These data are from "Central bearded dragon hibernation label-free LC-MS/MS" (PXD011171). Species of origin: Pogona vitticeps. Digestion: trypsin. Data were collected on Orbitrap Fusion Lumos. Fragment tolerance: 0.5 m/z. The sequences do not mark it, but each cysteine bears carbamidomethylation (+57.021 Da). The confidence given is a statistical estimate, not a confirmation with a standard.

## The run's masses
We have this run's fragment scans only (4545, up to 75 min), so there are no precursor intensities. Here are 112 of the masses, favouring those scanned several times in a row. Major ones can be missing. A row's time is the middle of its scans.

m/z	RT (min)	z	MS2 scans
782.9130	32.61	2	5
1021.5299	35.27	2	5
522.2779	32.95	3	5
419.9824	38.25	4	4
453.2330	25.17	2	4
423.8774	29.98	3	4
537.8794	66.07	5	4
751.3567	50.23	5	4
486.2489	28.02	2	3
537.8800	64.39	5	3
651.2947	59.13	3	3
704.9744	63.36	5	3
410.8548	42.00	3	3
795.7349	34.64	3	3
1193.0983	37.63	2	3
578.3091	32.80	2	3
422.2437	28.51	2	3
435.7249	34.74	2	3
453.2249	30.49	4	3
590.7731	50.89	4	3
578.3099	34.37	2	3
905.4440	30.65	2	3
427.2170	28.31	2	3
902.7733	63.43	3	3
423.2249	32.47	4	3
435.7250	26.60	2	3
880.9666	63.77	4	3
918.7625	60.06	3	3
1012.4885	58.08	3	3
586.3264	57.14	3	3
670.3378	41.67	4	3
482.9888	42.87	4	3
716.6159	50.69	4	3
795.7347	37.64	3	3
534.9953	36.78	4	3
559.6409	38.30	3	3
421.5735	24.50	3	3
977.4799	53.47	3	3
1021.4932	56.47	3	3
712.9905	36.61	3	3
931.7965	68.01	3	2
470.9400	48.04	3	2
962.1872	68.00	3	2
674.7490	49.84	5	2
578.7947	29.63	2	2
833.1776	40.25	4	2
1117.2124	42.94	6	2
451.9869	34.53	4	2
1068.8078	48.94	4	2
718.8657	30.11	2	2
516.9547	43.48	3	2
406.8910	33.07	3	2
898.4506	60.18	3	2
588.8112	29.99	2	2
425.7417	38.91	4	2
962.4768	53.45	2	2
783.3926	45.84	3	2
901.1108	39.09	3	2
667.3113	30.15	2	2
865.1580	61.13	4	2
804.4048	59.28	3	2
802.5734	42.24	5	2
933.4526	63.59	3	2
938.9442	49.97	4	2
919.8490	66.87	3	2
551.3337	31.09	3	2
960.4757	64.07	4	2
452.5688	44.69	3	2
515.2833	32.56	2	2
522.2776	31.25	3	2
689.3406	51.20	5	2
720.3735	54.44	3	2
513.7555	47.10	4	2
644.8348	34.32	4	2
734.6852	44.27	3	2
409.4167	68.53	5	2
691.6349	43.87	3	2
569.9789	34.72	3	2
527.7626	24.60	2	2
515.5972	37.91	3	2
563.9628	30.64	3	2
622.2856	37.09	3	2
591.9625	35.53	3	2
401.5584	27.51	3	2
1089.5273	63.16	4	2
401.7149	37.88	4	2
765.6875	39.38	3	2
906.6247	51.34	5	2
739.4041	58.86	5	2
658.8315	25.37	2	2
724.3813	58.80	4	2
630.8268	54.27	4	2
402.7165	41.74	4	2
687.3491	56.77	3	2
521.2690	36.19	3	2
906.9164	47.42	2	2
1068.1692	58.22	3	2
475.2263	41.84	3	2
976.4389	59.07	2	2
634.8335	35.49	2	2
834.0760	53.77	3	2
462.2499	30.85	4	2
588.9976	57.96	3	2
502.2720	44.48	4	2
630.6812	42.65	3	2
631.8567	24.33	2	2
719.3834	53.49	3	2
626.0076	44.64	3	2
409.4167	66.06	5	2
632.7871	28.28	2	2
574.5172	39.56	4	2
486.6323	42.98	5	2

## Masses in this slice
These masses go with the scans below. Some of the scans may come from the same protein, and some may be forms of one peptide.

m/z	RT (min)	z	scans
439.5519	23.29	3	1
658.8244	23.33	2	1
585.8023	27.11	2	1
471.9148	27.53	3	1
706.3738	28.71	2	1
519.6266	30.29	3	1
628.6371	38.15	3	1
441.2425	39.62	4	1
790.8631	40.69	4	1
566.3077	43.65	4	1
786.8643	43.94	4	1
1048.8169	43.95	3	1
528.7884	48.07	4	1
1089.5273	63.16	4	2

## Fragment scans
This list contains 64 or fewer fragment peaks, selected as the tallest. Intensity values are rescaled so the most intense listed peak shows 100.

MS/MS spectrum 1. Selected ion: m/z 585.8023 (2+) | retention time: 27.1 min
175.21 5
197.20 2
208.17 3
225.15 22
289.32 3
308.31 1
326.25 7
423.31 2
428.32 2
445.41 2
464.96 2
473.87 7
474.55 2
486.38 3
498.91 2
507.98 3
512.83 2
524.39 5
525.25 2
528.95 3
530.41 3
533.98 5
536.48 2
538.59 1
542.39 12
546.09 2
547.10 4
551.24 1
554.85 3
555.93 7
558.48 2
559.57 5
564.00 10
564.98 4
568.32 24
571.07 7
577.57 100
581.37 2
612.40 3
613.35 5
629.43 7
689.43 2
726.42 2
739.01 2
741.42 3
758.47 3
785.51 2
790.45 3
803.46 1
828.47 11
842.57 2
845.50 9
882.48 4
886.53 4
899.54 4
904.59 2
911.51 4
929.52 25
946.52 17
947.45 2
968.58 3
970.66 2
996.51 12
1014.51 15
Sequence: SHTSEAIRNR
Assignment confidence: 99%
From: Protein NDRG1 isoform X1 (NDRG1, A0ABM5GCS0)
Marked peaks: 175.21 -> y1; 197.20 -> a2; 225.15 -> b2; 289.32 -> y2; 326.25 -> b3; 473.87 -> y8++; 524.39 -> b5-H2O; 525.25 -> b5-H2O 13C; 542.39 -> y9++ or b5; 612.40 -> y5-NH3; 613.35 -> b6; 629.43 -> y5; 726.42 -> b7; 741.42 -> y6-NH3; 758.47 -> y6; 828.47 -> y7-NH3; 845.50 -> y7; 882.48 -> b8; 929.52 -> y8-NH3; 946.52 -> y8; 947.45 -> y8 13C; 968.58 -> a9; 996.51 -> b9

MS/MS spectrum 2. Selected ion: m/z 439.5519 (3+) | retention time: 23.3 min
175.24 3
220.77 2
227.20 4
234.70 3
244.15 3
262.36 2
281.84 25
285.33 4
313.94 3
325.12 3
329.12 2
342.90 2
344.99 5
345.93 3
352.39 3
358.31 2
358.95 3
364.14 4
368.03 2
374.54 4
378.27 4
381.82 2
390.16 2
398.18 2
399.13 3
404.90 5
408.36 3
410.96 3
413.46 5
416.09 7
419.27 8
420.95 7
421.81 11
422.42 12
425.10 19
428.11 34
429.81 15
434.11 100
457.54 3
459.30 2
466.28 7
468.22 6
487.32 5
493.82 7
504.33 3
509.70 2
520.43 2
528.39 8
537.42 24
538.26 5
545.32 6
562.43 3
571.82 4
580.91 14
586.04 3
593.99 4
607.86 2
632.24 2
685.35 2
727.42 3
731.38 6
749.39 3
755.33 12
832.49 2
Sequence: SRSHTGEGSRSR
Assignment confidence: 99%
From: Protein NDRG1 isoform X1 (NDRG1, A0ABM5GCS0)
Marked peaks: 175.24 -> y1; 281.84 -> y5++; 425.10 -> y8++; 468.22 -> b4; 537.42 -> y10++; 562.43 -> y5; 755.33 -> b7

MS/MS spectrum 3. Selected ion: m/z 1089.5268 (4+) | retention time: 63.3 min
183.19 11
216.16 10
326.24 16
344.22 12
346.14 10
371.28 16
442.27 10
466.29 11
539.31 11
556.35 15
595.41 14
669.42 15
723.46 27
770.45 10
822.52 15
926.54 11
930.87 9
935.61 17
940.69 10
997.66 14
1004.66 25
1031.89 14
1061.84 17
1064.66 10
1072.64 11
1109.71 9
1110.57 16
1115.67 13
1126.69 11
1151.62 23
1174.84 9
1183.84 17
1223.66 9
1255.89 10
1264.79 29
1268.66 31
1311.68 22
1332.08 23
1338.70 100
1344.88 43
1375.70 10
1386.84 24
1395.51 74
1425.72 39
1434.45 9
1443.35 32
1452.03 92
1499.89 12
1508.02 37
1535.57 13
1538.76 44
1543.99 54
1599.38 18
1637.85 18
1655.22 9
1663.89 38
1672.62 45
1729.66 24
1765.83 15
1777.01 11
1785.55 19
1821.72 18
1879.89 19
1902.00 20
Sequence: NTQPICANLQEAILTCYNENKNQVLNCSELVKEYQR
Assignment confidence: 99%
From: MICOS complex subunit MIC25 isoform X1 (CHCHD6, A0ABM5FJR5)
Marked peaks: 216.16 -> b2; 326.24 -> b3-H2O; 344.22 -> b3; 466.29 -> y3; 595.41 -> y4; 723.46 -> y5; 822.52 -> y6; 935.61 -> y7; 940.69 -> y15++; 1004.66 -> y16++; 1061.84 -> y17++; 1064.66 -> y8; 1072.64 -> y26+++; 1151.62 -> y9; 1264.79 -> y20++; 1311.68 -> y10; 1344.88 -> y21++; 1395.51 -> y22++; 1425.72 -> y11; 1452.03 -> y23++; 1508.02 -> y24++; 1538.76 -> y12; 1543.99 -> y25++; 1599.38 -> y26-H2O++; 1637.85 -> y13; 1672.62 -> y27++; 1765.83 -> y14; 1777.01 -> y29-H2O++; 1821.72 -> y30++; 1879.89 -> y15

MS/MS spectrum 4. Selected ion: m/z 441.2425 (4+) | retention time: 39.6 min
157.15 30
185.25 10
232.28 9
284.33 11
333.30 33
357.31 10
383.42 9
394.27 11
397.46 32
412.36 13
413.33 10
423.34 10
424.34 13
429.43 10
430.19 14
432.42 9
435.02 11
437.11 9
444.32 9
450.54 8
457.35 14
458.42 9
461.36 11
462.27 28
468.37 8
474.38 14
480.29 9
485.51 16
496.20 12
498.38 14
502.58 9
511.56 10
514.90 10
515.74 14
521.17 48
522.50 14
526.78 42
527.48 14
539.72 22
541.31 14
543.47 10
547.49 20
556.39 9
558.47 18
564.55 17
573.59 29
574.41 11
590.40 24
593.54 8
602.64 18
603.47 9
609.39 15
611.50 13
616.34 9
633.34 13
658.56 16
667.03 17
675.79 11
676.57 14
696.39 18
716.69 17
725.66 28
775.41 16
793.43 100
Sequence: AIKVEQATKPSFETGR
Assignment confidence: 99%
From: RNA-binding motif protein, X chromosome isoform X1 (RBMX, A0A6J0UZ77)
Marked peaks: 157.15 -> a2 or y1-H2O; 185.25 -> b2; 232.28 -> y2; 333.30 -> y3; 397.46 -> y7++; 412.36 -> b4; 444.32 -> y4-H2O; 461.36 -> y8++; 462.27 -> y4; 485.51 -> b9++; 526.78 -> y14+++; 541.31 -> b5; 547.49 -> y10++; 609.39 -> y5; 611.50 -> y11++; 675.79 -> y12++; 696.39 -> y6; 725.66 -> y13++; 775.41 -> y7-H2O; 793.43 -> y7

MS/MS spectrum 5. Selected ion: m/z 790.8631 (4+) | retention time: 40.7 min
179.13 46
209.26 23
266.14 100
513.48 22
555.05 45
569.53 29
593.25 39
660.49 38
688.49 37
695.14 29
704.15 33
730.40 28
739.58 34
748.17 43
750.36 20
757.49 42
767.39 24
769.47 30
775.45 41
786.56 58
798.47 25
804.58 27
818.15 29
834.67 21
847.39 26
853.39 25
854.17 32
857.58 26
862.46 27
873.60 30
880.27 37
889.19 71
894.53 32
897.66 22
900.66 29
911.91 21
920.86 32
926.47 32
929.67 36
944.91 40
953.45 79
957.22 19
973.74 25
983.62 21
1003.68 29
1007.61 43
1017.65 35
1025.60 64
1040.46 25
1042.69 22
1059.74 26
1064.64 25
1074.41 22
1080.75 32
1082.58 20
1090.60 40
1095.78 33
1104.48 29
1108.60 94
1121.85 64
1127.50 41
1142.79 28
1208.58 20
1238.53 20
Sequence: AHADTRIELTPNSANNAEQSSPKSM(+15.99)EVSC
Assignment confidence: 99%
From: Protein NDRG1 isoform X1 (NDRG1, A0ABM5GCS0)
Marked peaks: 179.13 -> y1; 209.26 -> b2; 266.14 -> y2; 555.05 -> b10++; 569.53 -> b16+++; 593.25 -> b17+++; 660.49 -> b12++; 704.15 -> b13++; 730.40 -> b14-H2O++; 739.58 -> b14++; 769.47 -> b22+++; 786.56 -> p-H2O++++; 853.39 -> b16++; 889.19 -> b17++ or y24+++; 894.53 -> b8; 953.45 -> y8; 1007.61 -> b9; 1017.65 -> b19++; 1040.46 -> y9; 1090.60 -> b10-H2O; 1104.48 -> b21++; 1108.60 -> b10; 1127.50 -> y10; 1208.58 -> b23-NH3++ or b23-H2O++; 1238.53 -> y11-NH3

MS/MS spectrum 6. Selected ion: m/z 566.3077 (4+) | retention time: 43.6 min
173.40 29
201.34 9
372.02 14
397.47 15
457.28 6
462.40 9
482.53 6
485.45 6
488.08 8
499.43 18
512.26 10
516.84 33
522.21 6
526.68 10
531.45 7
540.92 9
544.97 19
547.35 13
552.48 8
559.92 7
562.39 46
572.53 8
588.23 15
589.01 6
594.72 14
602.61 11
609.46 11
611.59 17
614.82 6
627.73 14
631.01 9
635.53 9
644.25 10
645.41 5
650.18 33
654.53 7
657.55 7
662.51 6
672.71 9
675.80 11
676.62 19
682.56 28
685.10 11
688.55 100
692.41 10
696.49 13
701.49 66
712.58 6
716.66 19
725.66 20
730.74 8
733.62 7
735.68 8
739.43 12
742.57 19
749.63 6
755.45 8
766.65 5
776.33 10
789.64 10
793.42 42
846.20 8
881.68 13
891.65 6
Against scan 4, this peptide measures about 500.26 Da heavier. The peaks in common include that scan's y4, y5, y6, y7, y10++, y11++, y12++ and y13++. Moved by the same mass, divided by the ion's charge: scan 4's b9++ to 735.68 (b14++ here).
Sequence: SLDGKAIKVEQATKPSFETGR
Assignment confidence: 99%
From: RNA-binding motif protein, X chromosome isoform X1 (RBMX, A0A6J0UZ77)
Marked peaks: 462.40 -> y4; 547.35 -> y10++; 588.23 -> y16+++; 609.46 -> y5; 611.59 -> y11++; 631.01 -> y17+++; 650.18 -> y18+++; 662.51 -> b13-H2O++; 675.80 -> y12++; 696.49 -> y6; 725.66 -> y13++; 735.68 -> b14++; 776.33 -> y7-NH3; 789.64 -> y14++; 793.42 -> y7; 846.20 -> y15++; 881.68 -> y16++

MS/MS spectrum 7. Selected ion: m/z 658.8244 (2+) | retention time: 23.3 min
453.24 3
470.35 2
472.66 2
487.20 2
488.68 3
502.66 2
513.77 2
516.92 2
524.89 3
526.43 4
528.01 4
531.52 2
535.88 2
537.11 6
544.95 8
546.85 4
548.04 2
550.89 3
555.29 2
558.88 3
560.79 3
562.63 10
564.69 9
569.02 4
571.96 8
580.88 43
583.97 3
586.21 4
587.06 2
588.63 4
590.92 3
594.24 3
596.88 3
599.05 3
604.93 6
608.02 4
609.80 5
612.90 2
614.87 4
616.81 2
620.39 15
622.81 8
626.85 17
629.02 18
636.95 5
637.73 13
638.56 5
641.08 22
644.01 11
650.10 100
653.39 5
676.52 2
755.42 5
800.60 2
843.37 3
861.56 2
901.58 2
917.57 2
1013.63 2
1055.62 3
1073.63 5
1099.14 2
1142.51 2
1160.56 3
Sequence: SRSHTGEGSRSR
Assignment confidence: 95%
From: Protein NDRG1 isoform X1 (NDRG1, A0ABM5GCS0)
Marked peaks: 562.63 -> y5; 650.10 -> p-H2O++; 755.42 -> b7; 1073.63 -> y10

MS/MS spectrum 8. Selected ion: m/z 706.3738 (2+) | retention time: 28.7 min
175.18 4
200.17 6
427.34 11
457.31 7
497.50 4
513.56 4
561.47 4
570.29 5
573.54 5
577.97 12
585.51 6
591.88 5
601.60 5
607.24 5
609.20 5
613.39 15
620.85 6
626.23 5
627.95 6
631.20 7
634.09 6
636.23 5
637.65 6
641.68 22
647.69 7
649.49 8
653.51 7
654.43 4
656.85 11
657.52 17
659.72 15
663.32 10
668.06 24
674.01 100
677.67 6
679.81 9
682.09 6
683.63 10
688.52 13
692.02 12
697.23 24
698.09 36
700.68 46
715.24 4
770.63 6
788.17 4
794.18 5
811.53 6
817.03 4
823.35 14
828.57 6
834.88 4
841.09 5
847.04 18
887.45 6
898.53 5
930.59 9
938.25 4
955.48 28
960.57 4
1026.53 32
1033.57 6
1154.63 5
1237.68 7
Sequence: SVAKAGSGGLSGHQR
Assignment confidence: 99%
From: Spastin (SPAST, A0ABM5FTW2)
Marked peaks: 175.18 -> y1; 457.31 -> b5; 577.97 -> y12++; 613.39 -> y13++; 663.32 -> y14++; 715.24 -> b9; 828.57 -> b10; 955.48 -> y10; 1026.53 -> y11; 1154.63 -> y12; 1237.68 -> b14

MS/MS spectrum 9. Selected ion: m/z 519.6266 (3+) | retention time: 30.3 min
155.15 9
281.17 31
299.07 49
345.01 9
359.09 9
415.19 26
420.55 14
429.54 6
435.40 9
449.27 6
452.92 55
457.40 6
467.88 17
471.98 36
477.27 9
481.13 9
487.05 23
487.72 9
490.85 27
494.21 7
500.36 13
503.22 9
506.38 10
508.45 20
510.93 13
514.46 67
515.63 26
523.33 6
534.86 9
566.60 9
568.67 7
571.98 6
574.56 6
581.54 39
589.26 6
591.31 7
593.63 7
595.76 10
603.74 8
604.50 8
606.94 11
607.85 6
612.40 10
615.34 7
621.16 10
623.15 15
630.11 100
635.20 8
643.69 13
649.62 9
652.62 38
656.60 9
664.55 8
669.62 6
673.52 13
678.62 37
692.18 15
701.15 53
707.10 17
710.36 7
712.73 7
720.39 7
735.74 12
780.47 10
Sequence: SGGPPPKRPAPSGPVR
Assignment confidence: 99%
From: RNA-binding motif protein, X chromosome isoform X1 (RBMX, A0A6J0UZ77)
Marked peaks: 281.17 -> b4-H2O; 299.07 -> b4; 420.55 -> y12+++; 452.92 -> y13+++; 471.98 -> y14+++; 490.85 -> y15+++; 581.54 -> y11++; 612.40 -> y6; 630.11 -> y12++; 678.62 -> y13++; 692.18 -> b15++; 707.10 -> y14++; 735.74 -> y15++; 780.47 -> y8

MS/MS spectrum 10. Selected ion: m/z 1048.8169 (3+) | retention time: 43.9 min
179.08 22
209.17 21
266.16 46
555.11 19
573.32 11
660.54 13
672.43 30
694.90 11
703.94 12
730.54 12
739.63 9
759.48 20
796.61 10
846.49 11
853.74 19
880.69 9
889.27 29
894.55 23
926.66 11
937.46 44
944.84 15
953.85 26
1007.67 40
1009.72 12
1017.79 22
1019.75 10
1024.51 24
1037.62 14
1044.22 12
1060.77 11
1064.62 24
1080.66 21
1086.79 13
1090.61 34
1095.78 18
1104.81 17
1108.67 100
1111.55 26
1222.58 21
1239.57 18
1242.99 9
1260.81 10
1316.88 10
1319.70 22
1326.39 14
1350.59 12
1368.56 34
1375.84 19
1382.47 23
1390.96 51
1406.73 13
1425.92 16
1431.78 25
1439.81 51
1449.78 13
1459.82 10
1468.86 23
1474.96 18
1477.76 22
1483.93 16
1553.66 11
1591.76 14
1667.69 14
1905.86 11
Against scan 5, the neutral mass is about 15.99 Da lighter. The peaks in common include that scan's b12++, b13++, b14++, b16++, b19++, b21++, y1 and y2. Shifted by that mass: scan 5's y8 to 937.46, y9 to 1024.51, y10 to 1111.55.
Sequence: AHADTRIELTPNSANNAEQSSPKSMEVSC
Assignment confidence: 99%
From: Protein NDRG1 isoform X1 (NDRG1, A0ABM5GCS0)
Marked peaks: 179.08 -> y1; 209.17 -> b2; 266.16 -> y2; 555.11 -> b10++; 660.54 -> b12++; 703.94 -> b13++; 730.54 -> b14-H2O++; 739.63 -> b14++; 796.61 -> b15++; 853.74 -> b16++; 889.27 -> b17++; 894.55 -> b8; 937.46 -> y8; 953.85 -> b18++; 1007.67 -> b9; 1017.79 -> b19++; 1024.51 -> y9; 1080.66 -> a10; 1090.61 -> b10-H2O; 1095.78 -> b21-H2O++; 1104.81 -> b21++; 1108.67 -> b10; 1111.55 -> y10; 1222.58 -> y11-NH3; 1239.57 -> y11; 1260.81 -> b24++; 1319.70 -> b12; 1326.39 -> b25++; 1350.59 -> y12-H2O; 1368.56 -> y12; 1375.84 -> y25++; 1390.96 -> b26++; 1406.73 -> b13; 1439.81 -> y13; 1459.82 -> b14-H2O or y27-H2O++; 1468.86 -> y27++; 1474.96 -> b28-H2O++; 1477.76 -> b14; 1483.93 -> b28++; 1553.66 -> y14; 1591.76 -> b15; 1667.69 -> y15; 1905.86 -> b18

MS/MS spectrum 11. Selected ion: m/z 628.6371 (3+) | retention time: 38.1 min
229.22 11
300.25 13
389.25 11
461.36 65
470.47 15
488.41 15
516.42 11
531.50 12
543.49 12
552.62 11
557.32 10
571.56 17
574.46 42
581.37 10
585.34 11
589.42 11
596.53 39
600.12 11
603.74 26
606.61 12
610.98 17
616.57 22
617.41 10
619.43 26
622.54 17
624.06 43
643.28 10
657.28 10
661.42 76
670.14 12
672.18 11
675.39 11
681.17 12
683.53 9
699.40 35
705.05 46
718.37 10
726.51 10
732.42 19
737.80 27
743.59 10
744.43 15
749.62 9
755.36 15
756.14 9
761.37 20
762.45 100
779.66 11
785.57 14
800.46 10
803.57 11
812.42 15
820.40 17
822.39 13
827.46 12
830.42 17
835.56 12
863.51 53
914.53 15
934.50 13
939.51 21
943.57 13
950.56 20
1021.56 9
Sequence: MKEVMSNNSTTSISQAR
Assignment confidence: 99%
From: Guanine nucleotide-binding protein subunit gamma (GNG4, A0A6J0T275)
Marked peaks: 229.22 -> y2-NH3; 389.25 -> b3; 461.36 -> y4; 488.41 -> b4; 557.32 -> y5-NH3; 574.46 -> y5; 619.43 -> b5; 661.42 -> y6; 744.43 -> y7-H2O; 762.45 -> y7; 820.40 -> b7; 863.51 -> y8; 934.50 -> b8; 950.56 -> y9; 1021.56 -> b9

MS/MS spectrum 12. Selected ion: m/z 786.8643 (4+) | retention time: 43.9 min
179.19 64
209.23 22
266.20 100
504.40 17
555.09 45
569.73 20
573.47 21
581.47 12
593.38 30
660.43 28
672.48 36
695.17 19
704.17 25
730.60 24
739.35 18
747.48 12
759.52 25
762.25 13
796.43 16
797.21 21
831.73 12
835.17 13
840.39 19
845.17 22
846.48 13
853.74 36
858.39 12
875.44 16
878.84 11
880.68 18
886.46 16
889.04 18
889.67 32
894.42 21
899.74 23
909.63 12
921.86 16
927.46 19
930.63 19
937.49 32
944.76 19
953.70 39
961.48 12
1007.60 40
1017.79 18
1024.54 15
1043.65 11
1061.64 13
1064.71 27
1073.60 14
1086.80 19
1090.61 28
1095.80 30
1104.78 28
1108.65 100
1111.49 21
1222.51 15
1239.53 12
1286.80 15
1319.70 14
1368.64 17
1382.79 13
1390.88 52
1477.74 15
Same neutral mass as scan 10, at another charge and at about the same time. Recurring here: that scan's b26++, y1, y2, y8, y9, y10, y11 and y12.
Sequence: AHADTRIELTPNSANNAEQSSPKSMEVSC
Assignment confidence: 99%
From: Protein NDRG1 isoform X1 (NDRG1, A0ABM5GCS0)
Marked peaks: 179.19 -> y1; 209.23 -> b2; 266.20 -> y2; 504.40 -> b9++; 555.09 -> b10++; 593.38 -> b17+++; 660.43 -> b12++; 704.17 -> b13++; 730.60 -> b14-H2O++; 739.35 -> b14++; 747.48 -> b7-H2O; 796.43 -> b15++; 840.39 -> y7; 853.74 -> b16++; 889.04 -> b17++; 894.42 -> b8; 937.49 -> y8; 944.76 -> b18-H2O++; 953.70 -> b18++; 1007.60 -> b9; 1017.79 -> b19++; 1024.54 -> y9; 1090.61 -> b10-H2O; 1095.80 -> b21-H2O++; 1104.78 -> b21++; 1108.65 -> b10; 1111.49 -> y10; 1222.51 -> y11-NH3; 1239.53 -> y11; 1319.70 -> b12; 1368.64 -> y12; 1390.88 -> b26++; 1477.74 -> b14

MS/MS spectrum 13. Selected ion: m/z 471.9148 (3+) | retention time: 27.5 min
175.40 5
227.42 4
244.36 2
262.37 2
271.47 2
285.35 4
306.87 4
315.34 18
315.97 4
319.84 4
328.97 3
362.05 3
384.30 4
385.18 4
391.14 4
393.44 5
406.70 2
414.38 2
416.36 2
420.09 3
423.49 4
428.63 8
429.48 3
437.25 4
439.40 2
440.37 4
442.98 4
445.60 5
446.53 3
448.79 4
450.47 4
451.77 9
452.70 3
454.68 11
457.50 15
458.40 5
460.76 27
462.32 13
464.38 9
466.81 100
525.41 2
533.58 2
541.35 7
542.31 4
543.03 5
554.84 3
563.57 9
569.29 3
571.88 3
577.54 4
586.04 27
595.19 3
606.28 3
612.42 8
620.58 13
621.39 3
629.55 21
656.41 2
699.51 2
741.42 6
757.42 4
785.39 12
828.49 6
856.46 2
Relative to scan 1, this peptide measures about 243.13 Da heavier. Recurring here: scan 1's y1 and y5. Shifted by that mass: that scan's b6 to 856.46 (b8 here).
Sequence: SRSHTSEAIRNR
Assignment confidence: 99%
From: Protein NDRG1 isoform X1 (NDRG1, A0ABM5GCS0)
Marked peaks: 175.40 -> y1; 244.36 -> b2; 315.34 -> y5++; 428.63 -> b8++ or y3-NH3; 563.57 -> b10++; 586.04 -> y10++; 620.58 -> b11++; 629.55 -> y5; 656.41 -> b6; 785.39 -> b7; 856.46 -> b8

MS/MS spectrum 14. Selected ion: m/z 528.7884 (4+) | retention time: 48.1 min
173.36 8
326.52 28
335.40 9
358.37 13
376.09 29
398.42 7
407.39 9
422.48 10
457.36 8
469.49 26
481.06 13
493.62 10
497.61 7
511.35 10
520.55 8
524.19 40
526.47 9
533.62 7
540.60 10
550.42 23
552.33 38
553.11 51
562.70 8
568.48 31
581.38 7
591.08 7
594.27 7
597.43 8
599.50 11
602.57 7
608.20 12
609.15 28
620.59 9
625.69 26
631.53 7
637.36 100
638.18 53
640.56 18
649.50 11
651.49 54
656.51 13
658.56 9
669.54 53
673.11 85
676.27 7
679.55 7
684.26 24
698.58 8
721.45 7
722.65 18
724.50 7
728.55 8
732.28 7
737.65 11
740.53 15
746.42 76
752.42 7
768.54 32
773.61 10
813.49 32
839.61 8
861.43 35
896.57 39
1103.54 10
Sequence: RAGIAVTVAGLGGKDPVQCSR
Assignment confidence: 99%
From: protein deglycase (PARK7, A0A6J0U6X8)
Marked peaks: 335.40 -> b7++; 398.42 -> b4; 469.49 -> b5; 550.42 -> y4 or b6-H2O; 552.33 -> y10++; 562.70 -> b13++; 568.48 -> b6; 609.15 -> y11++; 631.53 -> y5-H2O; 637.36 -> y12++; 649.50 -> y5; 651.49 -> b7-H2O; 669.54 -> b7; 673.11 -> y13++; 684.26 -> b15++; 722.65 -> y14++; 728.55 -> y6-H2O; 740.53 -> a8; 746.42 -> y6; 768.54 -> b8; 839.61 -> b9; 861.43 -> y7; 896.57 -> b10; 1103.54 -> y10

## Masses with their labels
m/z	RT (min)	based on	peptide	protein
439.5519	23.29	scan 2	SRSHTGEGSRSR	NDRG1
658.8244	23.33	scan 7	SRSHTGEGSRSR	NDRG1
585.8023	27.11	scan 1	SHTSEAIRNR	NDRG1
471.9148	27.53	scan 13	SRSHTSEAIRNR	NDRG1
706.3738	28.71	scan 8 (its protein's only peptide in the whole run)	SVAKAGSGGLSGHQR	SPAST (rests on one peptide)
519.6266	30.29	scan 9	SGGPPPKRPAPSGPVR	RBMX
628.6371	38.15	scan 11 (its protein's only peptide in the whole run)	MKEVMSNNSTTSISQAR	GNG4 (rests on one peptide)
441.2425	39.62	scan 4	AIKVEQATKPSFETGR	RBMX
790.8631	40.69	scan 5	AHADTRIELTPNSANNAEQSSPKSM(+15.99)EVSC	NDRG1
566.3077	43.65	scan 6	SLDGKAIKVEQATKPSFETGR	RBMX
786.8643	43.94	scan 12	AHADTRIELTPNSANNAEQSSPKSMEVSC	NDRG1
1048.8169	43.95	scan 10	AHADTRIELTPNSANNAEQSSPKSMEVSC	NDRG1
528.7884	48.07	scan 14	RAGIAVTVAGLGGKDPVQCSR	PARK7
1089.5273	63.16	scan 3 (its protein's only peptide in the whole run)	NTQPICANLQEAILTCYNENKNQVLNCSELVKEYQR	CHCHD6 (rests on one peptide)

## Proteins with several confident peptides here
- Scans 1, 2, 5, 7, 10, 12 and 13: 4 peptides of Protein NDRG1 isoform X1 (NDRG1, A0ABM5GCS0). These scans cover residues 355-366 and 375-415 of its 415 residues.
- Scans 4, 6 and 9: 3 peptides of RNA-binding motif protein, X chromosome isoform X1 (RBMX, A0A6J0UZ77). These scans cover residues 73-93 and 145-160 of its 385 residues.